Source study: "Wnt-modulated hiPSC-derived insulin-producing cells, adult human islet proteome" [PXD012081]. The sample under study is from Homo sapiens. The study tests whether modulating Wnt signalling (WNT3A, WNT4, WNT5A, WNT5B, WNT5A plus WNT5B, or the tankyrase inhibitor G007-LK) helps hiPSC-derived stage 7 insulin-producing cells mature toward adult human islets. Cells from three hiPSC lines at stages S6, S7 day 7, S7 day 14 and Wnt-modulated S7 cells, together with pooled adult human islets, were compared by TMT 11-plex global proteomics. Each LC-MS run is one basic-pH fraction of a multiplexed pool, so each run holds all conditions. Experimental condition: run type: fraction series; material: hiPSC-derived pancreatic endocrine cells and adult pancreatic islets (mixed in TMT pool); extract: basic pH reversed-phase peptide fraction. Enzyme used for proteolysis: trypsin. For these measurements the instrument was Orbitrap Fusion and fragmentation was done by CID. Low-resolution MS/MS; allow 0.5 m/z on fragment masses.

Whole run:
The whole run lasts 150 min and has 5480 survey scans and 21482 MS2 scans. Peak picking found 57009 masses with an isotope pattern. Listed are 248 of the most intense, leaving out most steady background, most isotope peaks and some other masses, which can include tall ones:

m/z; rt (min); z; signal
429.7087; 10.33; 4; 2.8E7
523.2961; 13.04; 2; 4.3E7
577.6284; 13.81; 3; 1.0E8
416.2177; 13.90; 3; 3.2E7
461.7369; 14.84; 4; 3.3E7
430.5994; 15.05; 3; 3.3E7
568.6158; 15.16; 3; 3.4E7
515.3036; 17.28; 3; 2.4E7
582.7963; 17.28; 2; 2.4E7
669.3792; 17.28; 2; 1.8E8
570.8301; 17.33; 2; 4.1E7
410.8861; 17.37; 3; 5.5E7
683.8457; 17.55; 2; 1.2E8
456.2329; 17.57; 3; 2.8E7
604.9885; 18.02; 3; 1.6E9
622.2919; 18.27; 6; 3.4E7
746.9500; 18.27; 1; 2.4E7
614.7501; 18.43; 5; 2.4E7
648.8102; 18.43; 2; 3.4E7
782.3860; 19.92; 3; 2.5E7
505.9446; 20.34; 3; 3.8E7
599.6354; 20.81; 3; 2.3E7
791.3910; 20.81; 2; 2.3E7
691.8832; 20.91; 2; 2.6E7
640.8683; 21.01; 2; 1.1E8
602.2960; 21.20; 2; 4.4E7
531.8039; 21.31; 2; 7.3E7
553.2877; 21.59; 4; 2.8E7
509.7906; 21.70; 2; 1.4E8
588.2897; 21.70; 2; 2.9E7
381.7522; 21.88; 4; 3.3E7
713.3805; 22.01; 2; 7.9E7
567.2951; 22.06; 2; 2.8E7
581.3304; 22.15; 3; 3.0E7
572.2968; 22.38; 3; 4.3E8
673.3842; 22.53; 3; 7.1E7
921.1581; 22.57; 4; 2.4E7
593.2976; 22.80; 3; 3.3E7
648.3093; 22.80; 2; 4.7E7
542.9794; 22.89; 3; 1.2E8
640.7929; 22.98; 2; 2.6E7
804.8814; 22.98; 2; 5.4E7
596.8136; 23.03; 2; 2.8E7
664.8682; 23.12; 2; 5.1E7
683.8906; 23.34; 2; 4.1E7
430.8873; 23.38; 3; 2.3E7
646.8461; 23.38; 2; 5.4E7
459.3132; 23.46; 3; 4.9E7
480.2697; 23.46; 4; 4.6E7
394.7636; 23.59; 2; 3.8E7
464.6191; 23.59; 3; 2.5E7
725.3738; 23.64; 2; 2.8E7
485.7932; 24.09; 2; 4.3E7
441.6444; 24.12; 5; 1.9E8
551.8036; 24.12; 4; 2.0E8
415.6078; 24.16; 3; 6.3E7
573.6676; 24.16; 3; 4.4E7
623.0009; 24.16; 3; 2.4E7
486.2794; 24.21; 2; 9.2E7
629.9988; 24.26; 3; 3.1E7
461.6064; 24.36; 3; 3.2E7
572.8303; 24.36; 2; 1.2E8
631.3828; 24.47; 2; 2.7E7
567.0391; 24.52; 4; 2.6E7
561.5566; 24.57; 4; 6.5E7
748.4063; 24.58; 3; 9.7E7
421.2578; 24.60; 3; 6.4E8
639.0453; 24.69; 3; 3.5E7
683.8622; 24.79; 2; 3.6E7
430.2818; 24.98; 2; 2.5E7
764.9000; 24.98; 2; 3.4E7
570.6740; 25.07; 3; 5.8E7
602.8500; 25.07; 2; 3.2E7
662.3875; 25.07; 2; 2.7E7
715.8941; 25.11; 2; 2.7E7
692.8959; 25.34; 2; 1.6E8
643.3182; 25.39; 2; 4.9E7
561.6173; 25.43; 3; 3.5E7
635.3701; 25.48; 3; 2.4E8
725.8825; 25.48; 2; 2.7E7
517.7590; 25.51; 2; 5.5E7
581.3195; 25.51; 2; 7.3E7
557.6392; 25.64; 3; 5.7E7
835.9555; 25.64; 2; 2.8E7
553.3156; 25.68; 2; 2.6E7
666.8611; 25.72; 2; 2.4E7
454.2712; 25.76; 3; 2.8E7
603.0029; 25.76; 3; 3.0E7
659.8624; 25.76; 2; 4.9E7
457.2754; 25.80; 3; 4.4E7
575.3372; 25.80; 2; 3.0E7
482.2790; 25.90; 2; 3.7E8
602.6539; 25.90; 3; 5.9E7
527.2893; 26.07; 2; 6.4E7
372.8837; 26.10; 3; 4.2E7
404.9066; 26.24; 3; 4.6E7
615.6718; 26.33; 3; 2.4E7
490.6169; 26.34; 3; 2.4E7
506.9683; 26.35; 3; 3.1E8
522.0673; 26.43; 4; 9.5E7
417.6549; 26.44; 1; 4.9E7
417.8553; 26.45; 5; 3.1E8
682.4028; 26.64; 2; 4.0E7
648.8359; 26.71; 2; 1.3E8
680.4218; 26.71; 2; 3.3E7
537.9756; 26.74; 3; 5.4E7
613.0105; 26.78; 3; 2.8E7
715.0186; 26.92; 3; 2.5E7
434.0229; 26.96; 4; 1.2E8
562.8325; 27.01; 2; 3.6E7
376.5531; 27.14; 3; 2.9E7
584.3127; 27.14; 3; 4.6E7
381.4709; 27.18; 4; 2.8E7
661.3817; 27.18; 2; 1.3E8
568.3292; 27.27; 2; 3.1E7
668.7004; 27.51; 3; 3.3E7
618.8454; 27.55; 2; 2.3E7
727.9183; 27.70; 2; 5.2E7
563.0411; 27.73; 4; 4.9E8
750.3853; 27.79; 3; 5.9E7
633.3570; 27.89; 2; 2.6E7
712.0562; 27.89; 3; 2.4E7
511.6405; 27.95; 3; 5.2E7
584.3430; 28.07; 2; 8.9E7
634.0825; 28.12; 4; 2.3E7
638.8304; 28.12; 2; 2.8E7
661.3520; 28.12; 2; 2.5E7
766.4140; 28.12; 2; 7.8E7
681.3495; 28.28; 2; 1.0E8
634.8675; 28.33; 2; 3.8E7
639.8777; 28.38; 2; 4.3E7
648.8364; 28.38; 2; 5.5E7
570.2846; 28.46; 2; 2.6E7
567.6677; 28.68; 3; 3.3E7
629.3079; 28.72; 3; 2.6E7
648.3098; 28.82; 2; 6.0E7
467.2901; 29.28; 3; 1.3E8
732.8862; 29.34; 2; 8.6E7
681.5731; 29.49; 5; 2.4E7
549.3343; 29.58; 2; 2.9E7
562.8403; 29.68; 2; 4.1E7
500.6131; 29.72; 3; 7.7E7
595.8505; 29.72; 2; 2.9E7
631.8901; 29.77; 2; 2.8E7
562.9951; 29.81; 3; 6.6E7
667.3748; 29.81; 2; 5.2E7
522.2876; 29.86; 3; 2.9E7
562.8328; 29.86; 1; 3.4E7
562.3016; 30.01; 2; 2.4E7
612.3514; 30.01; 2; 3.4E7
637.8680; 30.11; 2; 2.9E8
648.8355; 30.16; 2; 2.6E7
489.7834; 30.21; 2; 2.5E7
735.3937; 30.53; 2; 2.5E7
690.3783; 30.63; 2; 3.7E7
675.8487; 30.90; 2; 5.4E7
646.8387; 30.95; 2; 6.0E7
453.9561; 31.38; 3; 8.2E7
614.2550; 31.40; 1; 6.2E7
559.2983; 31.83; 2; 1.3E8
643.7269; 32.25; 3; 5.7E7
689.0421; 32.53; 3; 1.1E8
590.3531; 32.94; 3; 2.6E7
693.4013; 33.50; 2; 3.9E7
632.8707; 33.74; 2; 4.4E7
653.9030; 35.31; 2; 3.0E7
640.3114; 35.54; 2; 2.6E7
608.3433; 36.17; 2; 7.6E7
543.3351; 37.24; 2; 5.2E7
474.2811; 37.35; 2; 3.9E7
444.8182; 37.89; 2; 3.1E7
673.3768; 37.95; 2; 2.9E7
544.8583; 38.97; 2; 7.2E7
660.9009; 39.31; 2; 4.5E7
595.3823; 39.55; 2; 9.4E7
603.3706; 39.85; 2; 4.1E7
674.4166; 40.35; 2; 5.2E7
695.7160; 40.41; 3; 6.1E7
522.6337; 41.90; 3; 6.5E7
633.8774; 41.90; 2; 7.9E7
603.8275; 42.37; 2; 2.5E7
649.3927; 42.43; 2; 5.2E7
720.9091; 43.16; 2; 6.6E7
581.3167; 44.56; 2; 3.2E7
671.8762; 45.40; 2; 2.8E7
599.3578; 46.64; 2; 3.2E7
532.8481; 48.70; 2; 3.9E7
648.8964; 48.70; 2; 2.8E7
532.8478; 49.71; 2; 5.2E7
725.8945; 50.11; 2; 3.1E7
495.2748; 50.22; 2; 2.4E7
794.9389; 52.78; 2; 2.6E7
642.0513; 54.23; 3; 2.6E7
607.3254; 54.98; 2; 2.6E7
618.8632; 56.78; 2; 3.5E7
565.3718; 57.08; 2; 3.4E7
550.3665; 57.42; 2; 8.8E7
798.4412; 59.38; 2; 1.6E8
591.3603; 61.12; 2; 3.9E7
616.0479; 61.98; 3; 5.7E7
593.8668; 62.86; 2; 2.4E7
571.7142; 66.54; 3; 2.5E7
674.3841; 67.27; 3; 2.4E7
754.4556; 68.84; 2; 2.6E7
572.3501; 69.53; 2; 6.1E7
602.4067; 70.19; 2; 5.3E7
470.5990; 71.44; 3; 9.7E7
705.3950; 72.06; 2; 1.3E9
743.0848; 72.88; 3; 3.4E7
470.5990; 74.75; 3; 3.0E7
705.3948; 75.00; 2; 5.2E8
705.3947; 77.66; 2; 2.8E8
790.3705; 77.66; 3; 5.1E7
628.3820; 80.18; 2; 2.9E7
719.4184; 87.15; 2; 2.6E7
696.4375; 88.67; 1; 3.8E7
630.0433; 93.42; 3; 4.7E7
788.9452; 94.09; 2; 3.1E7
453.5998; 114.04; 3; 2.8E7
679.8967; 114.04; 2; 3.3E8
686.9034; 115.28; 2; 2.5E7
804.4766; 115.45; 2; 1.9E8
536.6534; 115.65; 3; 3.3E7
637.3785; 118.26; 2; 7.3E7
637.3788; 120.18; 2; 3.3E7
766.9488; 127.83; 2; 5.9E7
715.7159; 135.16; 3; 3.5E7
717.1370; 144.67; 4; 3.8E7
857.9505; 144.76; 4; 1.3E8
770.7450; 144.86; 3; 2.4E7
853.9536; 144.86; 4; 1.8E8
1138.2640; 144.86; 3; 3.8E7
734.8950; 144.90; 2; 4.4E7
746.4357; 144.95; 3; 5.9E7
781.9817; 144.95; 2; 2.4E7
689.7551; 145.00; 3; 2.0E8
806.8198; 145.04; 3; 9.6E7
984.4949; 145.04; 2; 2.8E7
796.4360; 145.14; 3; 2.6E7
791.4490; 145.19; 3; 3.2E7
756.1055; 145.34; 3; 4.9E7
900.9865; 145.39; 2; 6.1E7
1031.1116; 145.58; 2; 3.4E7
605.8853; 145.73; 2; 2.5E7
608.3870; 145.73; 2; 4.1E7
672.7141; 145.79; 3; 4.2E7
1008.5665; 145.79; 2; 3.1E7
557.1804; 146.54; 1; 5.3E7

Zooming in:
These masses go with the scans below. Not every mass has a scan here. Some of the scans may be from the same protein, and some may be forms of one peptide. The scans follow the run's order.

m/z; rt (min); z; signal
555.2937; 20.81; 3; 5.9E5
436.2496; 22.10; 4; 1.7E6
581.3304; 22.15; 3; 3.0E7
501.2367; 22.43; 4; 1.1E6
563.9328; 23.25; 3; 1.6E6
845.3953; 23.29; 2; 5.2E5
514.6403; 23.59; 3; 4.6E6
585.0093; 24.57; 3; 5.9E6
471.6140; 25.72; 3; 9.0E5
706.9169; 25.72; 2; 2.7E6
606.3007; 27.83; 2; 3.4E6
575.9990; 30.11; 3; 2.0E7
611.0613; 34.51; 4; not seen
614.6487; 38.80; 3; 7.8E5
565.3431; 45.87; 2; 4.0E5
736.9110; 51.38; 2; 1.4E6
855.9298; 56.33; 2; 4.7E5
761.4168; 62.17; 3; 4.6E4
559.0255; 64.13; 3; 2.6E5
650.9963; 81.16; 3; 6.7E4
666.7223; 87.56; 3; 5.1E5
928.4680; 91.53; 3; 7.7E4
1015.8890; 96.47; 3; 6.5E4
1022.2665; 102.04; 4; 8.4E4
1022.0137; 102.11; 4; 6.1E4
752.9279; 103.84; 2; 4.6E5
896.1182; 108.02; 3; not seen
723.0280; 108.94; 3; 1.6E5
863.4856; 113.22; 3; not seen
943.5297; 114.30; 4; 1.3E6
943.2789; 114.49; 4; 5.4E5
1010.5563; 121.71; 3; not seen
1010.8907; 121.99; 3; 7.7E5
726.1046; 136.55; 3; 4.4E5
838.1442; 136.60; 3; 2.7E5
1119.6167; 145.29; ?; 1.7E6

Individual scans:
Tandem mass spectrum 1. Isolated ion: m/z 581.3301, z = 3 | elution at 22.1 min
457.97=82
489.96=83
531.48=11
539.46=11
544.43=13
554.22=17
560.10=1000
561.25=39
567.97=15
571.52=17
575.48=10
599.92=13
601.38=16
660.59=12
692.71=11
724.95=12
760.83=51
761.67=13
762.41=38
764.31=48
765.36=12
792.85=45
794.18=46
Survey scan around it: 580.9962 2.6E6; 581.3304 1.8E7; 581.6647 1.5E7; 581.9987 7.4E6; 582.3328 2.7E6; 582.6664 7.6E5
Peak identities: 764.31: y5, 489.96: b4(2+), 765.36: y5 isotope
Hits:
  (+229.16)-EM(+15.99)K(+229.16)DYGPAK(+229.16) (confidence 90%)
From: High mobility group protein B3 (HMGB3, O15347)

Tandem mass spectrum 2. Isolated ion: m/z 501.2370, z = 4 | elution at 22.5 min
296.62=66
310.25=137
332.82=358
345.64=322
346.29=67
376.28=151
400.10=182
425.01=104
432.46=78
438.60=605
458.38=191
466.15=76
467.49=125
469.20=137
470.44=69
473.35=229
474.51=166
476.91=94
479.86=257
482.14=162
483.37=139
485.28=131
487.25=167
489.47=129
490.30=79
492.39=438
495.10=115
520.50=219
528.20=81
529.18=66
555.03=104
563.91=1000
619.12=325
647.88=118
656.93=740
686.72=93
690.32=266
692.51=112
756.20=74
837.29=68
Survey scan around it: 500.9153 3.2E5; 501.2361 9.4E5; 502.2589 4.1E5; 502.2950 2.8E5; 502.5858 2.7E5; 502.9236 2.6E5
Peak identities: 476.91: y8(2+), 520.50: y9(2+) +S, 563.91: y10(2+) +S, 376.28: y10(3+), 656.93: y11(2+) +W, 692.51: y12(2+) +A, 756.20: y13(2+) +Q, 619.12: b3 +(+229.16)-TC(+57.02)Q, 345.64: b4(2+) +A, 469.20: y4-NH3, 438.60: y11(3+) or b5(2+), 690.32: b4 or b10(2+)
Hits:
  (+229.16)-TC(+57.02)QAWSSMTPHSHSR (confidence 90%)
From: Apolipoprotein(a) (LPA, P08519)

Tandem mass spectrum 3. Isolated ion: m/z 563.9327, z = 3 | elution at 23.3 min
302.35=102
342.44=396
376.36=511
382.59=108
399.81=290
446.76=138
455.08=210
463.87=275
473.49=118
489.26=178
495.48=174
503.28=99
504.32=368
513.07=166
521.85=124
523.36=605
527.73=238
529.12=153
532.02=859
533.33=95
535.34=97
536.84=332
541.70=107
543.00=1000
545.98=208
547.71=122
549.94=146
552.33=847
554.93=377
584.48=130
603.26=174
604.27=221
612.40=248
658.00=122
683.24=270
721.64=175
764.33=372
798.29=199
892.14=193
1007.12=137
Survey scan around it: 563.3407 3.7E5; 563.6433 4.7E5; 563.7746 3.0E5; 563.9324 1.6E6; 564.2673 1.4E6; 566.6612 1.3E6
Peak identities: 376.36: y1 +K(+229.16), 523.36: y2 +M(+15.99), 683.24: y3 +C(+57.02), 798.29: y4 +D, 399.81: y4(2+), 463.87: y5(2+) +Q, 503.28: b2 +(+229.16)-LC(+57.02), 604.27: b3 +T, 764.33: b4 +C(+57.02), 382.59: b4(2+), 446.76: b5(2+) +Q, 504.32: b6(2+) +D, 584.48: b7(2+) +C(+57.02), 658.00: b8(2+) +M(+15.99)
Hits:
  (+229.16)-LC(+57.02)TC(+57.02)QDC(+57.02)M(+15.99)K(+229.16) (confidence 99%)
From: Putative E3 ubiquitin-protein ligase UBR7 (UBR7, Q8N806)

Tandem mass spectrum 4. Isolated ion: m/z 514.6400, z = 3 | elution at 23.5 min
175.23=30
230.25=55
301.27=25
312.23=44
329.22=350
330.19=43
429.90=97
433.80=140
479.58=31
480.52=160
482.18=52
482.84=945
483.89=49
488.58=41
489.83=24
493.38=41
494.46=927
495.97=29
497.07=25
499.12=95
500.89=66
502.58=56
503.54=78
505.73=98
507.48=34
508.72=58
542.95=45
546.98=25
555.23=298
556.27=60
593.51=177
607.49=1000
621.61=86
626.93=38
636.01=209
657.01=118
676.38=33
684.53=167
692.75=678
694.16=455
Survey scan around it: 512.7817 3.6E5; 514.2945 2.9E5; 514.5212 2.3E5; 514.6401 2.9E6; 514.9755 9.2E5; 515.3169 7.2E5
Peak identities: 175.23: y1 +R, 329.22: y3 +GP, 555.23: y5 +PE, 621.61: y9(2+), 301.27: b1 +(+229.16)-A, 429.90: b4(2+) +SLK(+229.16), 494.46: b5(2+) +E, 542.95: b6(2+) +P, 607.49: b7(2+) +E, 636.01: b8(2+) +G, 684.53: b9(2+) +P, 312.23: y3-NH3, 556.27: y5 isotope
Hits:
  (+229.16)-ASLK(+229.16)EPEGPR (confidence 99%)
From: Probable cysteine--tRNA ligase, mitochondrial (CARS2, Q9HA77)

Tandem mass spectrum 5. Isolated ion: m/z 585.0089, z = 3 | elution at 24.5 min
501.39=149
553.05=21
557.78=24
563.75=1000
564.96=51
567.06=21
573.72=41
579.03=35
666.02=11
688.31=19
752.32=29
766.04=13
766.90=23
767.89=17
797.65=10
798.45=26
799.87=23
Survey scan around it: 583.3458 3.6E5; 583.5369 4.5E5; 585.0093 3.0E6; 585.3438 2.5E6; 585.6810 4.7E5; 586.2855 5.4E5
Peak identities: 752.32: y5, 501.39: b5(2+) or a3
Hits:
  (+229.16)-EGIK(+229.16)DGATM(+15.99)K(+229.16) (confidence 60%)
From: RAC-alpha serine/threonine-protein kinase (AKT1, P31749), if the peptide is right

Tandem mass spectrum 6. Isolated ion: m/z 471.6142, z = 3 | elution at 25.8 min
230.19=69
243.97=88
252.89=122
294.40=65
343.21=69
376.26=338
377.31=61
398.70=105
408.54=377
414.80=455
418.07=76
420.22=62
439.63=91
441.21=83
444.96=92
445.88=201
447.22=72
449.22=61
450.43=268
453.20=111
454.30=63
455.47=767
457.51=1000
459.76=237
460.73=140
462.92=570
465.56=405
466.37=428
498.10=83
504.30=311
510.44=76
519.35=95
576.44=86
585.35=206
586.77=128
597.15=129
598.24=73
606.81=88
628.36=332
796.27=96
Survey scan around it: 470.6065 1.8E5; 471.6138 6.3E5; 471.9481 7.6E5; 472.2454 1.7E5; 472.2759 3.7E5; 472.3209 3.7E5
Peak identities: 376.26: y1 +K(+229.16), 504.30: y2 +Q, 252.89: y2(2+), 414.80: y6(2+), 441.21: b3 +(+229.16)-GPG, 498.10: b4 +G, 585.35: b5 +S, 796.27: b8 +PGG, 398.70: b8(2+), 455.47: b9(2+) +L, 519.35: b10(2+) +Q, 449.22: y7-H2O(2+), 510.44: b10-H2O(2+), 465.56: p-H2O(3+), 377.31: y1 isotope
Hits:
  (+229.16)-GPGGSPGGLQK(+229.16) (confidence 99%)
From: Protein phosphatase 1 regulatory subunit 14A (PPP1R14A, Q96A00)

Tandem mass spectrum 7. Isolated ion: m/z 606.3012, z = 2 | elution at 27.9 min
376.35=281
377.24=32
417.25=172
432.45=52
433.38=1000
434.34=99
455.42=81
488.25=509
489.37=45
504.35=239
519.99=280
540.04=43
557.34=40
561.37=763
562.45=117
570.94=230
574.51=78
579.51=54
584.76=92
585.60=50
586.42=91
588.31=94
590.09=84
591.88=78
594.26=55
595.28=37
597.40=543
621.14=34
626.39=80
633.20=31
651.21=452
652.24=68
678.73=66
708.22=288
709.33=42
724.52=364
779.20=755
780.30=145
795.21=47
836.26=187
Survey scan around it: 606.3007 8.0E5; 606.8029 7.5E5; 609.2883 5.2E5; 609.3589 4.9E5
Peak identities: 376.35: y1 +K(+229.16), 433.38: y2 +G, 504.35: y3 +A, 561.37: y4 +G, 724.52: y5 +Y, 455.42: y8(2+) +GGA, 519.99: y9(2+) +E, 417.25: b4, 488.25: b5 +A, 651.21: b6 +Y, 708.22: b7 +G, 779.20: b8 +A, 836.26: b9 +G, 633.20: b6-H2O, 597.40: p-H2O(2+), 377.24: y1 isotope, 434.34: y2 isotope, 489.37: b5 isotope, 562.45: y4 isotope, 652.24: b6 isotope, 709.33: b7 isotope, 780.30: b8 isotope
Hits:
  (+42.01)-MEGGAYGAGK(+229.16) (confidence 99%)
From: Synaptogyrin-1 (SYNGR1, O43759)

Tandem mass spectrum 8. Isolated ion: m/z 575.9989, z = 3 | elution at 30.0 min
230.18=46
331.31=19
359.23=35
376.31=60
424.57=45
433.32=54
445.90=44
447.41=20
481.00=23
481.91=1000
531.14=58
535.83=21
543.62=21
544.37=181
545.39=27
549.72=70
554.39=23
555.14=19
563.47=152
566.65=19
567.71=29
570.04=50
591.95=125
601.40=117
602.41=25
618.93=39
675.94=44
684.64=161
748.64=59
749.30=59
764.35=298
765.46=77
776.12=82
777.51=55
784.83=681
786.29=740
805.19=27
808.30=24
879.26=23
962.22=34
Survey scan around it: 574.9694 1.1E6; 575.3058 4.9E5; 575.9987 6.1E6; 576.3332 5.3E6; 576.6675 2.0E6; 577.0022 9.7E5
Peak identities: 376.31: y1 +K(+229.16), 447.41: y2 +A, 544.37: y3 +P, 601.40: y4 +G, 764.35: y5 +Y, 618.93: y7(2+) +K(+229.16)D, 684.64: y8(2+) +M, 481.91: b4(2+), 563.47: b5(2+) +Y, 591.95: b6(2+) +G, 554.39: b5-H2O(2+), 331.31: a1, 545.39: y3 isotope, 602.41: y4 isotope, 765.46: y5 isotope
Hits:
  (+229.16)-EMK(+229.16)DYGPAK(+229.16) (confidence 99%)
From: High mobility group protein B3 (HMGB3, O15347)

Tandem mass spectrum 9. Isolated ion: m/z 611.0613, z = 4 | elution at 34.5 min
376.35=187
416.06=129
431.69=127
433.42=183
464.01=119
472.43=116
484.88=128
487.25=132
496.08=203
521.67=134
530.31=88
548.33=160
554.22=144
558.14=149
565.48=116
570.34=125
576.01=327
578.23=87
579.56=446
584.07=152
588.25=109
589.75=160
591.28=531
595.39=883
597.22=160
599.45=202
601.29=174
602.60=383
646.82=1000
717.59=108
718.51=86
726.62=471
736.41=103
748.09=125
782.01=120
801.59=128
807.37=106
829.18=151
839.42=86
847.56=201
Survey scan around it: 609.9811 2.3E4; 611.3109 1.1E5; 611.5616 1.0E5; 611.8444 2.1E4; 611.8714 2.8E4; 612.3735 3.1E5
Peak identities: 376.35: y1 +K(+229.16), 433.42: y2 +G, 570.34: y3 +H, 646.82: y9(2+), 726.62: y10(2+) +C(+57.02), 847.56: y12(2+) +NQ, 530.31: b3 +(+229.16)-ADN, 601.29: b4 +A, 576.01: b8(2+)
Hits:
  (+229.16)-ADNAM(+15.99)NQC(+57.02)PVHFIQHGK(+229.16) (confidence 99%)
From: Phospholipid-transporting ATPase IH (ATP11A, P98196)

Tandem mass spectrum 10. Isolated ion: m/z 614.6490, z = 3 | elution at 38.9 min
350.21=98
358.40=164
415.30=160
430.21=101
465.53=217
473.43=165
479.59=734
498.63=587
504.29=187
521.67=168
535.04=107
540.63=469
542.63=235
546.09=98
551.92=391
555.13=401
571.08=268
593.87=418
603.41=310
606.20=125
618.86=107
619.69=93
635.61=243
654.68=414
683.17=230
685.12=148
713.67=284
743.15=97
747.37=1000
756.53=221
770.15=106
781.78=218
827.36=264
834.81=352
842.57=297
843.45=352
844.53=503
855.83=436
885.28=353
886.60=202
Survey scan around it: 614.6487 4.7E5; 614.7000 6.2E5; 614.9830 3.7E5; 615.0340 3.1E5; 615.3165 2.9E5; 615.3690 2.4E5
Peak identities: 350.21: y3 +C(+57.02)GN, 535.04: y5 +GQ, 606.20: y6 +A, 542.63: y10(2+), 555.13: b7(2+), 618.86: b8(2+) +Q, 654.68: b9(2+) +A, 683.17: b10(2+) +G, 747.37: b11(2+) +Q, 827.36: b12(2+) +C(+57.02), 551.92: b12(3+), 855.83: b13(2+) +G, 498.63: b6(2+) or b11(3+)
Hits:
  (+229.16)-MREIVHIQAGQC(+57.02)GN (confidence 50%)
  (+229.16)-MREIVHLQAGQC(+57.02)GN (confidence 50%)
Leucine and isoleucine cannot be told apart here.
From: Tubulin beta-2A chain (TUBB2A, Q13885) (or a close relative)

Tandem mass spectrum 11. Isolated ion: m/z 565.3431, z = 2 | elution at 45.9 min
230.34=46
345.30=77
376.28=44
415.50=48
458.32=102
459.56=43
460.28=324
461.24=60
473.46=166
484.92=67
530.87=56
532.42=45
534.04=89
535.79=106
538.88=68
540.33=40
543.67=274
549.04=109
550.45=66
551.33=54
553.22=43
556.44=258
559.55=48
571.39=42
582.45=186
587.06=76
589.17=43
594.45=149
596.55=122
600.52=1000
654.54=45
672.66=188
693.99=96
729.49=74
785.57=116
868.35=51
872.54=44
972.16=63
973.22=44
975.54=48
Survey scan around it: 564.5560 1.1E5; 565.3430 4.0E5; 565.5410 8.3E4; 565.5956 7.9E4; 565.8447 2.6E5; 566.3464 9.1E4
Peak identities: 785.57: y7, 345.30: b1 +(+229.16)-D, 571.39: b3 +LL, 458.32: b2 or y4, 672.66: y6 or b4, 556.44: p-H2O(2+)
Hits:
  (+229.16)-DLLTPVSR (confidence 99%)
From: Alpha-ketoglutarate-dependent dioxygenase FTO (FTO, Q9C0B1)

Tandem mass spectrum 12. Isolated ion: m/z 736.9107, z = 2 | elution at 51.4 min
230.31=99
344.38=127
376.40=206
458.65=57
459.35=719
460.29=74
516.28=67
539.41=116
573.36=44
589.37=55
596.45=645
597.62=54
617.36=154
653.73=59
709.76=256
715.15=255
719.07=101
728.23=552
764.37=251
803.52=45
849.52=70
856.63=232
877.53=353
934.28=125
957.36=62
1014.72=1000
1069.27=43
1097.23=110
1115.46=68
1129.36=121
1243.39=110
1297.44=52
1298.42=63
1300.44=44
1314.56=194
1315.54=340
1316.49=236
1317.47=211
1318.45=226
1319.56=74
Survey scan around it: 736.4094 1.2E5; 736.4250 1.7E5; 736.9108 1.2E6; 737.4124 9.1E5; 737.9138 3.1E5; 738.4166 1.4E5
Peak identities: 376.40: y1 +K(+229.16), 539.41: y2 +Y, 596.45: y3 +G, 709.76: y4 +I, 856.63: y5 +F, 1014.72: y7 +GT, 344.38: b1 +(+229.16)-N, 459.35: b2 +D, 516.28: b3 +G, 617.36: b4 +T, 764.37: b5 +F, 877.53: b6 +I, 589.37: a4, 849.52: a6, 728.23: p-H2O(2+), 460.29: b2 isotope, 597.62: y3 isotope
Hits:
  (+229.16)-NDGTFIGYK(+229.16) (confidence 99%)
From: RAC-alpha serine/threonine-protein kinase (AKT1, P31749)

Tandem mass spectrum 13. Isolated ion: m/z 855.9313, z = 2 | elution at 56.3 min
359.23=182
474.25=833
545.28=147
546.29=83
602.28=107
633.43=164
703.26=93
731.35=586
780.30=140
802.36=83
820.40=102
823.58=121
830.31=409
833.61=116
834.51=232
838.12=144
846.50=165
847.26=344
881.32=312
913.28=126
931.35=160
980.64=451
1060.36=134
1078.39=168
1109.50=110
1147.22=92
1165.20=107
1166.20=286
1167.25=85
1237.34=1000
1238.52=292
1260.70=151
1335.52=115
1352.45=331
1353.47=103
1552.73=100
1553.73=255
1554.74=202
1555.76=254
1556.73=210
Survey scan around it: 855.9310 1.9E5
Peak identities: 633.43: y6, 780.30: y7 +F, 881.32: y8 +T, 980.64: y9 +V, 1109.50: y10 +E, 1237.34: y12 +AG, 1352.45: y13 +D, 359.23: b1 +(+229.16)-E, 474.25: b2 +D, 545.28: b3 +A, 602.28: b4 +G, 731.35: b5 +E, 830.31: b6 +V, 931.35: b7 +T, 1078.39: b8 +F, 1335.52: b11 +SLG, 913.28: b7-H2O, 1060.36: b8-H2O, 703.26: a5, 802.36: a6, 847.26: p-H2O(2+), 1238.52: y12 isotope, 1353.47: y13 isotope
Hits:
  (+229.16)-EDAGEVTFSLGNSR (confidence 99%)
From: Obscurin-like protein 1 (OBSL1, O75147)

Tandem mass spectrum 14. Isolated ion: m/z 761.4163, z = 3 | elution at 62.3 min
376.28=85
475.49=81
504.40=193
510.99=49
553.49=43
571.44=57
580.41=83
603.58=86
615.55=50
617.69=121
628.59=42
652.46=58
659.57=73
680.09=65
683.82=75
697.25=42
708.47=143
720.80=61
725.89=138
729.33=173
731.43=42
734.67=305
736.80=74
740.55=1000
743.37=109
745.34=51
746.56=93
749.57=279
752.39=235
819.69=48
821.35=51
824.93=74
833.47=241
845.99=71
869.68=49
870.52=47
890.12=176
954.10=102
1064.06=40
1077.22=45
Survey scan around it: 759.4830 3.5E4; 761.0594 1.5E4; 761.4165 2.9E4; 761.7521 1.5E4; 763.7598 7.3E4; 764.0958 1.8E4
Peak identities: 376.28: y1 +K(+229.16), 504.40: y3 +GA, 617.69: y4 +I, 745.34: y5 +Q, 731.43: y12(2+), 571.44: b3 +(+229.16)-EIV, 708.47: b4 +H, 475.49: b6(2+) +IQ, 510.99: b7(2+) +A, 833.47: b13(2+), 890.12: b14(2+) +I, 954.10: b16(2+) +GA, 553.49: b3-H2O, 603.58: y9(2+) or b9(2+)
Hits:
  (+229.16)-EIVHIQAGQC(+57.02)GN(+0.98)QIGAK(+229.16) (confidence 25%)
  (+229.16)-EIVHIQAGQ(+0.98)C(+57.02)GNQIGAK(+229.16) (confidence 20%)
  (+229.16)-EIVHIQAGQC(+57.02)GNQ(+0.98)IGAK(+229.16) (confidence 15%)
  (+229.16)-EIVHLQAGQC(+57.02)GNQ(+0.98)IGAK(+229.16) (confidence 15%)
From: Tubulin beta-2A chain (TUBB2A, Q13885) (or a close relative), if the peptide is right

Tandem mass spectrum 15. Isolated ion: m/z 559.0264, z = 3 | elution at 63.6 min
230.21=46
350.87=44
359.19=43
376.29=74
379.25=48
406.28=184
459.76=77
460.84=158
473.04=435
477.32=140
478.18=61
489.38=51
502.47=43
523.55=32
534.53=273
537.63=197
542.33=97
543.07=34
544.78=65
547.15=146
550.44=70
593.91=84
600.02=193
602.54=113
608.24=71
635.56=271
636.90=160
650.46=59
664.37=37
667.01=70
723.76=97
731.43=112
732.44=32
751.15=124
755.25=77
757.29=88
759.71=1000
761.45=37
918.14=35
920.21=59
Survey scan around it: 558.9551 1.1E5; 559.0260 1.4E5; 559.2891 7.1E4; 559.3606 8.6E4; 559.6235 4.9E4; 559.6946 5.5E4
Peak identities: 376.29: y1 +K(+229.16), 489.38: y2 +L, 602.54: y3 +L, 731.43: y4 +E, 667.01: y7(2+) +DEK(+229.16), 473.04: b4(2+), 537.63: b5(2+) +E, 593.91: b6(2+) +L, 650.46: b7(2+) +L, 359.19: y1-NH3, 732.44: y4 isotope
Hits:
  (+229.16)-LDEK(+229.16)ELLK(+229.16) (confidence 40%)
  (+229.16)-LEK(+229.16)DEIIK(+229.16) (confidence 40%)
  (+229.16)-EK(+229.16)VEELIK(+229.16) (confidence 10%)
Different peptides fit this precursor.
From: Rab3 GTPase-activating protein non-catalytic subunit (RAB3GAP2, Q9H2M9), if the peptide is right

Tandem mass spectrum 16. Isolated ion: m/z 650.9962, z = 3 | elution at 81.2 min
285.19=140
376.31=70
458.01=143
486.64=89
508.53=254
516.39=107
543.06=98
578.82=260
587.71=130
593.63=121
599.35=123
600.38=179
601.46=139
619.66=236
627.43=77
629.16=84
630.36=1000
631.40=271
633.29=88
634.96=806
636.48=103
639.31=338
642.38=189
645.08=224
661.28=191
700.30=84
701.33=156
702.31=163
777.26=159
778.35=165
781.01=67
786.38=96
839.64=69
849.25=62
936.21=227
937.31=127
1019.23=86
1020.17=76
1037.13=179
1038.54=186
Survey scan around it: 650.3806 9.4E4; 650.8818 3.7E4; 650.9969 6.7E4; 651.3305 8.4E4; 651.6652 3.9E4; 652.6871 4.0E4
Peak identities: 778.35: y6, 849.25: y7 +A, 936.21: y8 +S, 661.28: y11(2+) +FHT, 630.36: b4, 777.26: b5 +F, 508.53: b7(2+) +HT, 839.64: b13(2+), 781.01: b12-H2O(2+), 587.71: y10(2+) or b9(2+), 645.08: p-H2O(3+), 631.40: b4 isotope, 937.31: y8 isotope
Hits:
  (+229.16)-EGVDFHTSAEFEVVR (confidence 99%)
From: Beta-centractin (ACTR1B, P42025)

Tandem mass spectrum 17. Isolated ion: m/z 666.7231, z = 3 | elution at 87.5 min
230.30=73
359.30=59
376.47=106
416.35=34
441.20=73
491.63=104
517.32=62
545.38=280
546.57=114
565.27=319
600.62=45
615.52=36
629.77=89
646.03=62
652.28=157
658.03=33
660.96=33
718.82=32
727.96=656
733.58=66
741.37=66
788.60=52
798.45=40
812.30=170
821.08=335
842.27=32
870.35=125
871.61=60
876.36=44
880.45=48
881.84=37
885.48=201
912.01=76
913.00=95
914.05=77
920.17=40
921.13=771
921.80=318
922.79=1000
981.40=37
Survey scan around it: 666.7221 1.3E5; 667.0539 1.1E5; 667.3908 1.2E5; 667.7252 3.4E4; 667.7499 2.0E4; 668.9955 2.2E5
Peak identities: 376.47: y1 +K(+229.16), 733.58: y2 +K(+229.16), 880.45: y3 +F, 491.63: y4(2+) +T, 565.27: y5(2+) +F, 629.77: y6(2+) +E, 416.35: b2 +(+229.16)-EG, 545.38: b3 +E, 741.37: b5 +PV, 870.35: b6 +E, 517.32: a3, 812.30: b10(2+) or y10-NH3(2+), 660.96: p-H2O(3+), 546.57: b3 isotope
Hits:
  (+229.16)-EGEPVEFTFK(+229.16)K(+229.16) (confidence 99%)
From: Protein lin-28 homolog B (LIN28B, Q6ZN17)

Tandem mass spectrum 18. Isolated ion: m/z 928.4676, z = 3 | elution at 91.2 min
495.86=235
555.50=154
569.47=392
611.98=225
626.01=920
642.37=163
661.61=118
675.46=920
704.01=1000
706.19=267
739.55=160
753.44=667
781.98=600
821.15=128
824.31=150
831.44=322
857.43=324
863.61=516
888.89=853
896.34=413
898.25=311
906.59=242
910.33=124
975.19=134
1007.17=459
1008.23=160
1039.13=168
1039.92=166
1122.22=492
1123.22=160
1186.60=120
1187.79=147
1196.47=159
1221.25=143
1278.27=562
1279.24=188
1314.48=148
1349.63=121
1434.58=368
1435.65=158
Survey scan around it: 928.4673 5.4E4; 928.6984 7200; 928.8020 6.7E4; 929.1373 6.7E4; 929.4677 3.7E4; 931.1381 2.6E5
Peak identities: 706.19: y6, 821.15: y7 +D, 1007.17: y9 +GE, 1122.22: y10 +D, 1221.25: y11 +V, 1278.27: y12 +G, 1434.58: y14 +GV, 824.31: y16(2+) +LV, 495.86: b4(2+), 569.47: b5(2+) +F, 626.01: b6(2+) +L, 1349.63: b7 +V, 675.46: b7(2+), 704.01: b8(2+) +G, 753.44: b9(2+) +V, 781.98: b10(2+) +G, 831.44: b11(2+) +V, 888.89: b12(2+) +D, 1196.47: b18(2+), 1008.23: y9 isotope, 1123.22: y10 isotope, 1279.24: y12 isotope, 1435.65: y14 isotope
Hits:
  (+229.16)-NK(+229.16)C(+57.02)EFLVGVGVDGEDNTVGC(+57.02)R (confidence 99%)
From: tRNA (uracil-5-)-methyltransferase homolog A (TRMT2A, Q8IZ69)

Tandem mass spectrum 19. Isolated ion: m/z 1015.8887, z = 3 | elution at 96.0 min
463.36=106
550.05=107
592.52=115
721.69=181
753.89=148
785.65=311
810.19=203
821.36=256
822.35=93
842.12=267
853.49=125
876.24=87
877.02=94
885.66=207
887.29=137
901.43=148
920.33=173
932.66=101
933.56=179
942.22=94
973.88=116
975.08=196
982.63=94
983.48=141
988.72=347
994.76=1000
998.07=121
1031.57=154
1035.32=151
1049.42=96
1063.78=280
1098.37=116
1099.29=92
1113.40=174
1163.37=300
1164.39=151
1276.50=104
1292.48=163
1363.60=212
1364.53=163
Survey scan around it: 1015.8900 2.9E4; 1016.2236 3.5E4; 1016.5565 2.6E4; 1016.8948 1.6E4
Peak identities: 463.36: y2 +SK(+229.16), 821.36: y5 +TQE, 920.33: y6 +V, 1035.32: y7 +D, 1163.37: y8 +Q, 1276.50: y9 +I, 1363.60: y10 +S, 1031.57: y16(2+), 887.29: b4, 1098.37: b6 +PN, 785.65: b10(2+), 842.12: b11(2+) +L, 885.66: b12(2+) +S, 942.22: b13(2+) +I, 1063.78: b15(2+) +QD, 1113.40: b16(2+) +V, 1292.48: b19(2+) +TQE, 822.35: y5 isotope, 1099.29: b6 isotope, 1164.39: y8 isotope, 1364.53: y10 isotope
Hits:
  (+229.16)-GNK(+229.16)EPNPM(+15.99)VQLSIQDVTQESK(+229.16) (confidence 99%)
From: Extended synaptotagmin-1 (ESYT1, Q9BSJ8)

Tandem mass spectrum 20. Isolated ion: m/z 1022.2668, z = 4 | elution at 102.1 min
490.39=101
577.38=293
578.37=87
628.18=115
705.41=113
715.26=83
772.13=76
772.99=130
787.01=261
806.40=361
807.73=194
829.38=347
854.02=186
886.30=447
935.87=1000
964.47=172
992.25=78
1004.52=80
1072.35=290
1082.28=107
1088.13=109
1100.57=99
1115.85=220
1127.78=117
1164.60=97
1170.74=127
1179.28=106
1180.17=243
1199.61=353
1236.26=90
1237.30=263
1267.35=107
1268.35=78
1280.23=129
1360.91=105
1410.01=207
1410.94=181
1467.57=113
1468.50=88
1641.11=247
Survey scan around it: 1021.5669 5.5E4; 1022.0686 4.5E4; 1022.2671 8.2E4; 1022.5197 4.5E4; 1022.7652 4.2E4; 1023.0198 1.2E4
Peak identities: 490.39: y2 +NK(+229.16), 577.38: y3 +S, 705.41: y4 +Q, 806.40: y5 +T, 807.73: y12(2+), 772.99: b10(2+), 829.38: b11(2+) +L, 886.30: b12(2+) +N, 935.87: b13(2+) +V, 964.47: b14(2+) +G, 1180.17: b18(2+), 1237.30: b19(2+) +N, 1360.91: b21(2+) +SC(+57.02), 1467.57: b23(2+) +VD, 578.37: y3 isotope
Hits:
  (+229.16)-ISK(+229.16)PQ(+0.98)ELSSDLNVGDTSQNSC(+57.02)VDC(+57.02)SVTQSNK(+229.16) (confidence 55%)
  (+229.16)-ISK(+229.16)PQELSSDLNVGDTSQNSC(+57.02)VDC(+57.02)SVTQSNK(+229.16) with an M+1 precursor (confidence 15%)
  (+229.16)-ISK(+229.16)PQELSSDLN(+0.98)VGDTSQNSC(+57.02)VDC(+57.02)SVTQSNK(+229.16) (confidence 10%)
From: Tyrosine-protein phosphatase non-receptor type 12 (PTPN12, Q05209), if the peptide is right

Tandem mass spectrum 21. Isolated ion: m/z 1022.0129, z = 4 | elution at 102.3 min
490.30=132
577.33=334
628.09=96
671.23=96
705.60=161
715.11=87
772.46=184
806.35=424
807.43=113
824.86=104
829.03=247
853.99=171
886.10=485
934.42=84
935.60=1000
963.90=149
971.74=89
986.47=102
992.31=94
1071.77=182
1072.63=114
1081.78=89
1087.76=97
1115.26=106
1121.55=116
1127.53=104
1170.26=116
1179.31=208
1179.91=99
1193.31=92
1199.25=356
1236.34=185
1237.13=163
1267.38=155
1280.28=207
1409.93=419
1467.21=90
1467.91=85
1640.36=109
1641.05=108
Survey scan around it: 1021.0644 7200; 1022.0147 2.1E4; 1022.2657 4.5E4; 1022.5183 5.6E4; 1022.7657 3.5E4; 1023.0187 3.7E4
Peak identities: 490.30: y2 +NK(+229.16), 577.33: y3 +S, 705.60: y4 +Q, 806.35: y5 +T, 992.31: y7 +SV, 1267.38: y9 +DC(+57.02), 971.74: y15(2+), 628.09: b7(2+), 715.11: b9(2+) +SS, 772.46: b10(2+) +D, 829.03: b11(2+) +L, 886.10: b12(2+) +N, 935.60: b13(2+) +V, 1179.91: b18(2+), 1280.28: b20(2+) +NS, 1409.93: b22(2+) +C(+57.02)V, 1467.21: b23(2+) +D, 1640.36: b26(2+) +C(+57.02)SV, 963.90: b14(2+) or y15-NH3(2+), 807.43: y5 isotope
Hits:
  (+229.16)-ISK(+229.16)PQELSSDLNVGDTSQNSC(+57.02)VDC(+57.02)SVTQSNK(+229.16) (confidence 99%)
From: Tyrosine-protein phosphatase non-receptor type 12 (PTPN12, Q05209)

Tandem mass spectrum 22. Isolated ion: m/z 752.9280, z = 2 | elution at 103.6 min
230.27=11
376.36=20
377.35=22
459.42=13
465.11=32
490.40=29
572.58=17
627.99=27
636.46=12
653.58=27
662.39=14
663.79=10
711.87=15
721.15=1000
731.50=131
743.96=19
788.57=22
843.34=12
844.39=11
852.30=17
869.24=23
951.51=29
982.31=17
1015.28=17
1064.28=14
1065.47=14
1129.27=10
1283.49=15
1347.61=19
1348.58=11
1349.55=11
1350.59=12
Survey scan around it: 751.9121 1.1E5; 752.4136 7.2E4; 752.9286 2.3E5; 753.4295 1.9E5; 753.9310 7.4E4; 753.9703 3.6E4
Peak identities: 376.36: y1 +K(+229.16), 377.35: b1 +(+229.16)-F, 490.40: b2 +L, 653.58: b3 +Y
Hits:
  (+229.16)-FLYSELM(+15.99)K(+229.16) (confidence 90%)
From: Double-stranded RNA-specific adenosine deaminase (ADAR, P55265)

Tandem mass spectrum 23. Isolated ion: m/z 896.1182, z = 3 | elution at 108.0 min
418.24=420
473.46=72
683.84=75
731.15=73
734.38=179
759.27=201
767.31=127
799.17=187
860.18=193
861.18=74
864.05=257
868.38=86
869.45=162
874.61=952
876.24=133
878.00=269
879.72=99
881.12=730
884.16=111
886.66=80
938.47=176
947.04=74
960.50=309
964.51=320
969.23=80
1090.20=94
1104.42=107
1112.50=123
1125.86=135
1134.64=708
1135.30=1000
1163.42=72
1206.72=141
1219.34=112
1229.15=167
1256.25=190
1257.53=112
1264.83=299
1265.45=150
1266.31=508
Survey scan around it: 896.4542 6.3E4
Peak identities: none made
Hits: not identified

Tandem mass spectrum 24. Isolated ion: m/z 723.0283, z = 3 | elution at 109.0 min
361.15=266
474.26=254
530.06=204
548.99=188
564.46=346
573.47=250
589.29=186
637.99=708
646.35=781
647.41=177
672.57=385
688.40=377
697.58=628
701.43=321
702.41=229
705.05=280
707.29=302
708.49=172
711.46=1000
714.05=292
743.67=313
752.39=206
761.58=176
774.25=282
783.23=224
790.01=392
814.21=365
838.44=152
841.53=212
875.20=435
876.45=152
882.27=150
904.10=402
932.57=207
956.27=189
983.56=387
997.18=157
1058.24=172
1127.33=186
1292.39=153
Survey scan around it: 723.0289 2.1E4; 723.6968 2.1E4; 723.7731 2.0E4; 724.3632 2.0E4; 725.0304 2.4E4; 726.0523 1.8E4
Peak identities: 361.15: y3 +GER, 474.26: y4 +L, 589.29: y5 +D, 646.35: y6 +G, 774.25: y7 +Q, 875.20: y8 +T, 672.57: b4, 743.67: b5 +A, 573.47: b9(2+), 1292.39: b10 +F, 697.58: b11(2+) +T, 761.58: b12(2+) +Q, 790.01: b13(2+) +G, 904.10: b15(2+) +DL, 932.57: b16(2+) +G, 997.18: b17(2+) +E, 564.46: b9-H2O(2+), 637.99: b10-H2O(2+), 688.40: b11-H2O(2+), 752.39: b12-H2O(2+), 838.44: b14-H2O(2+), 647.41: y6 isotope
Hits:
  (+229.16)-IDTIAADESFTQGDLGER (confidence 99%)
From: Ephrin type-A receptor 7 (EPHA7, Q15375) (or a close relative)

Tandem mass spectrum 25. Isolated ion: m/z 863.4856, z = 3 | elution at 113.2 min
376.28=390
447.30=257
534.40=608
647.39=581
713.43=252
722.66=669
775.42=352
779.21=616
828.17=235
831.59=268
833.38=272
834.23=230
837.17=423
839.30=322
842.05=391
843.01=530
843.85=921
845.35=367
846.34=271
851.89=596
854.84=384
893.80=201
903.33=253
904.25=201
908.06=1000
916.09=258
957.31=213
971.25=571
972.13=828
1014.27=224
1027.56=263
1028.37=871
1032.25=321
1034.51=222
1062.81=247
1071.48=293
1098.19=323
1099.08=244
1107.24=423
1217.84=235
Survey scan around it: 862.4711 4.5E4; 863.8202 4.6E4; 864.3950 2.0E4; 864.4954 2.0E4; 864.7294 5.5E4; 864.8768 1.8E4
Peak identities: 376.28: y1 +K(+229.16), 447.30: y2 +A, 534.40: y3 +S, 647.39: y4 +L, 775.42: y5 +Q, 845.35: y13(2+), 722.66: b11(2+), 779.21: b12(2+) +L, 843.85: b13(2+) +E, 1028.37: b16(2+) +QQL, 1071.48: b17(2+) +S, 1107.24: b18(2+) +A, 713.43: b11-H2O(2+), 1062.81: b17-H2O(2+), 1098.19: b18-H2O(2+)
Hits:
  (+229.16)-LRENSASQISQLEQQLSAK(+229.16) (confidence 99%)
From: Homeobox protein cut-like 1 (CUX1, P39880)

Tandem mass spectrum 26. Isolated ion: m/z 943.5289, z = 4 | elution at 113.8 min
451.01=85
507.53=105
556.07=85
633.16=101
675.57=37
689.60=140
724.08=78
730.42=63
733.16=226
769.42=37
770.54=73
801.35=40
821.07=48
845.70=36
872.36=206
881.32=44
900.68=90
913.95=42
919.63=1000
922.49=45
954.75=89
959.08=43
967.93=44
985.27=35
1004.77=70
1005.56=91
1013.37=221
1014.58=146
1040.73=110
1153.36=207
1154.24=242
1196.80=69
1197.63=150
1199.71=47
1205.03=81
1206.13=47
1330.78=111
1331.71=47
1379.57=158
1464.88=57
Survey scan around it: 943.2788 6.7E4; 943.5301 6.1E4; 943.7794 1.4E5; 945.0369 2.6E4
Peak identities: 633.16: y4, 730.42: y5 +P, 770.54: y13(2+), 821.07: y14(2+) +T, 954.75: y17(2+) +APV, 1004.77: y18(2+) +T, 1040.73: y19(2+) +A, 1153.36: y21(2+) +PE, 769.42: y21(3+), 1330.78: y25(2+), 1379.57: y26(2+) +P, 900.68: b4, 451.01: b4(2+), 1013.37: b5 +L, 507.53: b5(2+), 556.07: b6(2+) +P, 689.60: b9(2+) +PGL, 1464.88: b10 +S, 733.16: b10(2+), 967.93: b15(2+), 872.36: a4 or b13-H2O(2+)
Hits:
  (+229.16)-SK(+229.16)PELPPGLSPEATAPVTPSRPEGGEPGLSK(+229.16) with an M+1 precursor (confidence 35%)
From: Partner of Y14 and mago (PYM1, Q9BRP8), if the peptide is right

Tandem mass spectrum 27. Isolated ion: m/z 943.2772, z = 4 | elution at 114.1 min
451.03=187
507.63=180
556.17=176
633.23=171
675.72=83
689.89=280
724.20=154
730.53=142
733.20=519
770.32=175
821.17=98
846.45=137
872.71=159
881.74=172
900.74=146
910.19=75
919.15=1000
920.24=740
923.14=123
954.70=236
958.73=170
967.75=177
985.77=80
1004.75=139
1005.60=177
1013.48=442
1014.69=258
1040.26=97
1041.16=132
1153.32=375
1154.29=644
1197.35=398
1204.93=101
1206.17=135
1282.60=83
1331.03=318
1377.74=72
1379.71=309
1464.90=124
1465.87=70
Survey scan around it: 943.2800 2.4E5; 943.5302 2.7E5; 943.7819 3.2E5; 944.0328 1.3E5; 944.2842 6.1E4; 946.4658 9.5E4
Peak identities: 633.23: y4, 730.53: y5 +P, 770.32: y13(2+), 821.17: y14(2+) +T, 919.15: y16(2+) +PV, 954.70: y17(2+) +A, 1153.32: y21(2+), 1197.35: y22(2+) +S, 1282.60: y24(2+) +GL, 1331.03: y25(2+) +P, 1379.71: y26(2+) +P, 900.74: b4, 451.03: b4(2+), 1013.48: b5 +L, 507.63: b5(2+), 556.17: b6(2+) +P, 1377.74: b9 +PGL, 689.89: b9(2+), 1464.90: b10 +S, 733.20: b10(2+), 846.45: b12(2+) +PE, 967.75: b15(2+) +ATA, 910.19: y16-H2O(2+), 958.73: b15-H2O(2+), 985.77: a5, 881.74: b13(2+) or y25-H2O(3+), 1465.87: b10 isotope
Hits:
  (+229.16)-SK(+229.16)PELPPGLSPEATAPVTPSRPEGGEPGLSK(+229.16) (confidence 90%)
From: Partner of Y14 and mago (PYM1, Q9BRP8)

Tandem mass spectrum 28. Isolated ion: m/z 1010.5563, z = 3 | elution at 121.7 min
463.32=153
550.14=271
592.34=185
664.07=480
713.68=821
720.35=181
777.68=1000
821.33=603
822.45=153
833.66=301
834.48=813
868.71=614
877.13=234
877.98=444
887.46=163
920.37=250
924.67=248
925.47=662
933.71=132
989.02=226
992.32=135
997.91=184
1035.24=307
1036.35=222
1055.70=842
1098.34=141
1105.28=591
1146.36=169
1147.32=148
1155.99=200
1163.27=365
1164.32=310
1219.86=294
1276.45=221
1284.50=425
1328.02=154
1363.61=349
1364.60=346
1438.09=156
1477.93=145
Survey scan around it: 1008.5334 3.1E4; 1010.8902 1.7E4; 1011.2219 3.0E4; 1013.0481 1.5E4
Against scan 19, the neutral mass is about 16.00 Da lighter. Shared peaks include scan 19's b6, y2, y5, y6, y7, y8, y9 and y10. Moved by the same mass, divided by the ion's charge: scan 19's b10(2+) to 777.68, b11(2+) to 833.66, b12(2+) to 877.98, b15(2+) to 1055.70, b16(2+) to 1105.28.
Peak identities: 463.32: y2 +SK(+229.16), 592.34: y3 +E, 720.35: y4 +Q, 821.33: y5 +T, 920.37: y6 +V, 1035.24: y7 +D, 1163.27: y8 +Q, 1276.45: y9 +I, 1363.61: y10 +S, 887.46: b4, 1098.34: b6 +PN, 550.14: b6(2+), 664.07: b8(2+) +PM, 713.68: b9(2+) +V, 777.68: b10(2+) +Q, 833.66: b11(2+) +L, 877.98: b12(2+) +S, 933.71: b13(2+) +I, 997.91: b14(2+) +Q, 1055.70: b15(2+) +D, 1105.28: b16(2+) +V, 1155.99: b17(2+) +T, 1219.86: b18(2+) +Q, 1284.50: b19(2+) +E, 1328.02: b20(2+) +S, 989.02: b14-H2O(2+), 1146.36: y8-NH3 or b17-H2O(2+), 822.45: y5 isotope, 1036.35: y7 isotope, 1164.32: y8 isotope, 1364.60: y10 isotope
Hits:
  (+229.16)-GNK(+229.16)EPNPMVQLSIQDVTQESK(+229.16) (confidence 99%)
From: Extended synaptotagmin-1 (ESYT1, Q9BSJ8)

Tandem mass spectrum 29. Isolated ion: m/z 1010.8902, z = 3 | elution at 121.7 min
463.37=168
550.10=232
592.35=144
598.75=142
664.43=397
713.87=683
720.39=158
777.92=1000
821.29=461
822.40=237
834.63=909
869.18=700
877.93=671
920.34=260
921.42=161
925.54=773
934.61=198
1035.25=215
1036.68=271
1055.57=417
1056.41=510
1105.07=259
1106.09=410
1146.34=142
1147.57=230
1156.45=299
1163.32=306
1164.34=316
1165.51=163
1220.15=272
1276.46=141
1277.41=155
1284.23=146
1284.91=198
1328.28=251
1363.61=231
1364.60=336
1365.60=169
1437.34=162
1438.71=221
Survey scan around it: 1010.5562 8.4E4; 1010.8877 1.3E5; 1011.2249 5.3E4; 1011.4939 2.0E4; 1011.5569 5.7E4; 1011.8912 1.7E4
Peak identities: 463.37: y2 +SK(+229.16), 592.35: y3 +E, 720.39: y4 +Q, 821.29: y5 +T, 920.34: y6 +V, 1035.25: y7 +D, 1163.32: y8 +Q, 1276.46: y9 +I, 1363.61: y10 +S, 550.10: b6(2+), 598.75: b7(2+) +P, 664.43: b8(2+) +M, 713.87: b9(2+) +V, 777.92: b10(2+) +Q, 834.63: b11(2+) +L, 877.93: b12(2+) +S, 934.61: b13(2+) +I, 1056.41: b15(2+) +QD, 1106.09: b16(2+) +V, 1156.45: b17(2+) +T, 1220.15: b18(2+) +Q, 1284.91: b19(2+) +E, 1328.28: b20(2+) +S, 925.54: b13-H2O(2+), 1147.57: b17-NH3(2+) or b17-H2O(2+), 822.40: y5 isotope, 921.42: y6 isotope
Hits:
  (+229.16)-GN(+0.98)K(+229.16)EPNPMVQLSIQDVTQESK(+229.16) (confidence 45%)
  (+229.16)-GNK(+229.16)EPN(+0.98)PMVQLSIQDVTQESK(+229.16) (confidence 40%)
These differ only in where the modification sits.
From: Extended synaptotagmin-1 (ESYT1, Q9BSJ8)

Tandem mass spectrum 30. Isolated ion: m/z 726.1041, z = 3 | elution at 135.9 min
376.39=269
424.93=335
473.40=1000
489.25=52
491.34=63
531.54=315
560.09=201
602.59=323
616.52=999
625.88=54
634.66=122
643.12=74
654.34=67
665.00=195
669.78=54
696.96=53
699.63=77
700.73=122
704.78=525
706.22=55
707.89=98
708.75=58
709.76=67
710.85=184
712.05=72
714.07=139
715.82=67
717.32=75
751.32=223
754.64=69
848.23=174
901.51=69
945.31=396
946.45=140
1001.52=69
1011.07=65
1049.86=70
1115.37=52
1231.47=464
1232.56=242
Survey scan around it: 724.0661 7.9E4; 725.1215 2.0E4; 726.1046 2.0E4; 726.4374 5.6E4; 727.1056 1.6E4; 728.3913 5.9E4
Peak identities: 491.34: y2 +DK(+229.16), 654.34: y3 +Y, 751.32: y4 +P, 848.23: y5 +P, 424.93: y5(2+), 945.31: y6 +P, 473.40: y6(2+), 1115.37: y8 +GI, 531.54: b5(2+), 560.09: b6(2+) +G, 1231.47: b7 +I, 616.52: b7(2+), 665.00: b8(2+) +P, 376.39: y4(2+) or y1, 704.78: b9-H2O(2+) or b9-NH3(2+), 1232.56: b7 isotope
Hits:
  (+229.16)-LK(+229.16)VFDGIPPPYDK(+229.16) (confidence 99%)
From: Large ribosomal subunit protein uL13 (RPL13A, P40429) (or a close relative)

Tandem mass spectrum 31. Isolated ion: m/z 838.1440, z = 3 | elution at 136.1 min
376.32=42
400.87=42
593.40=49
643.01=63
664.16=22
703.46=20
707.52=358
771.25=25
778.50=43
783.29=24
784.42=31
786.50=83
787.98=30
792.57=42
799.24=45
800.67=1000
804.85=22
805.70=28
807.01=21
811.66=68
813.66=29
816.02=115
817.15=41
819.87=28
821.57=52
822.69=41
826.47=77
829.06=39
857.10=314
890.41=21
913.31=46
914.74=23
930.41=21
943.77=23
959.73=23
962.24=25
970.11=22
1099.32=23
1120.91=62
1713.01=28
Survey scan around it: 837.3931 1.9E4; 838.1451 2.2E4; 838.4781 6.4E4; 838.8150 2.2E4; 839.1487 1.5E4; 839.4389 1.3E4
Peak identities: 376.32: y1 +K(+229.16), 703.46: y4 +NNV, 400.87: y5(2+) +P, 593.40: b6(2+), 643.01: b7(2+) +V, 707.52: b8(2+) +E, 1713.01: b10 +WI, 857.10: b10(2+), 800.67: b9(2+) or y5
Hits:
  (+229.16)-K(+229.16)NSSYFVEWIPNNVK(+229.16) (confidence 99%)
From: Tubulin beta-2A chain (TUBB2A, Q13885) (or a close relative)

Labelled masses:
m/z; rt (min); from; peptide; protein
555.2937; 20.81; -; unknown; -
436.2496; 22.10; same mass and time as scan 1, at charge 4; (+229.16)-EM(+15.99)K(+229.16)DYGPAK(+229.16); HMGB3
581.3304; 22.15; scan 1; (+229.16)-EM(+15.99)K(+229.16)DYGPAK(+229.16); HMGB3
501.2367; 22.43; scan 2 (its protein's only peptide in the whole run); (+229.16)-TC(+57.02)QAWSSMTPHSHSR; LPA (rests on one peptide)
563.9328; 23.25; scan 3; (+229.16)-LC(+57.02)TC(+57.02)QDC(+57.02)M(+15.99)K(+229.16); UBR7
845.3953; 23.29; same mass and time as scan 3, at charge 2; (+229.16)-LC(+57.02)TC(+57.02)QDC(+57.02)M(+15.99)K(+229.16); UBR7
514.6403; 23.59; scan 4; (+229.16)-ASLK(+229.16)EPEGPR; CARS2
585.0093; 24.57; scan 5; (+229.16)-EGIK(+229.16)DGATM(+15.99)K(+229.16) (uncertain); AKT1, if the peptide is right
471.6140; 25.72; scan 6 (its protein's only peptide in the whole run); (+229.16)-GPGGSPGGLQK(+229.16); PPP1R14A (rests on one peptide)
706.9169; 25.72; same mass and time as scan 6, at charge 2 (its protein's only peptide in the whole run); (+229.16)-GPGGSPGGLQK(+229.16); PPP1R14A (rests on one peptide)
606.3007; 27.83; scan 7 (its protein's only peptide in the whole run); (+42.01)-MEGGAYGAGK(+229.16); SYNGR1 (rests on one peptide)
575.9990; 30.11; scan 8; (+229.16)-EMK(+229.16)DYGPAK(+229.16); HMGB3
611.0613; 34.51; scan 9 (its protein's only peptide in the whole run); (+229.16)-ADNAM(+15.99)NQC(+57.02)PVHFIQHGK(+229.16); ATP11A (rests on one peptide)
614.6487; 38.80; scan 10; (+229.16)-MREIVHIQAGQC(+57.02)GN (I or L uncertain); TUBB2A (or a close relative)
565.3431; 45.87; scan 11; (+229.16)-DLLTPVSR; FTO
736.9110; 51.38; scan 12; (+229.16)-NDGTFIGYK(+229.16); AKT1
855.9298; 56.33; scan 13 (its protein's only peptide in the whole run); (+229.16)-EDAGEVTFSLGNSR; OBSL1 (rests on one peptide)
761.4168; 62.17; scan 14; (+229.16)-EIVHIQAGQC(+57.02)GN(+0.98)QIGAK(+229.16) (only a guess); TUBB2A (or a close relative), if the peptide is right
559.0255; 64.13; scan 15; (+229.16)-LDEK(+229.16)ELLK(+229.16) (only a guess); RAB3GAP2, if the peptide is right
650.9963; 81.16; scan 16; (+229.16)-EGVDFHTSAEFEVVR; ACTR1B
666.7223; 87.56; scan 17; (+229.16)-EGEPVEFTFK(+229.16)K(+229.16); LIN28B
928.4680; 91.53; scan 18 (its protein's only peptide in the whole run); (+229.16)-NK(+229.16)C(+57.02)EFLVGVGVDGEDNTVGC(+57.02)R; TRMT2A (rests on one peptide)
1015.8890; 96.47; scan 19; (+229.16)-GNK(+229.16)EPNPM(+15.99)VQLSIQDVTQESK(+229.16); ESYT1
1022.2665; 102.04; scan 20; (+229.16)-ISK(+229.16)PQ(+0.98)ELSSDLNVGDTSQNSC(+57.02)VDC(+57.02)SVTQSNK(+229.16) (uncertain); PTPN12, if the peptide is right
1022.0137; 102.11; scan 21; (+229.16)-ISK(+229.16)PQELSSDLNVGDTSQNSC(+57.02)VDC(+57.02)SVTQSNK(+229.16); PTPN12
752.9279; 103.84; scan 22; (+229.16)-FLYSELM(+15.99)K(+229.16); ADAR
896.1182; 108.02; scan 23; unknown; -
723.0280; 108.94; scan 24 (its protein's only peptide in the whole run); (+229.16)-IDTIAADESFTQGDLGER; EPHA7 (or a close relative) (rests on one peptide)
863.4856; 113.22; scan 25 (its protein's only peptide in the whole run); (+229.16)-LRENSASQISQLEQQLSAK(+229.16); CUX1 (rests on one peptide)
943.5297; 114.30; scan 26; (+229.16)-SK(+229.16)PELPPGLSPEATAPVTPSRPEGGEPGLSK(+229.16) with an M+1 precursor (only a guess); PYM1, if the peptide is right
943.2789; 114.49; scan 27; (+229.16)-SK(+229.16)PELPPGLSPEATAPVTPSRPEGGEPGLSK(+229.16); PYM1
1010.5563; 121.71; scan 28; (+229.16)-GNK(+229.16)EPNPMVQLSIQDVTQESK(+229.16); ESYT1
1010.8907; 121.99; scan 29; (+229.16)-GN(+0.98)K(+229.16)EPNPMVQLSIQDVTQESK(+229.16) (site uncertain); ESYT1
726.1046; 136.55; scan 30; (+229.16)-LK(+229.16)VFDGIPPPYDK(+229.16); RPL13A (or a close relative)
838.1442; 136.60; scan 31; (+229.16)-K(+229.16)NSSYFVEWIPNNVK(+229.16); TUBB2A (or a close relative)
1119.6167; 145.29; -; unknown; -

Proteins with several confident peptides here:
- Scans 10 and 31: 2 peptides of Tubulin beta-2A chain (TUBB2A, Q13885). These scans cover residues 1-14 and 336-350 of its 445 residues. Each could also come from a close relative. Scan 14 may belong here too.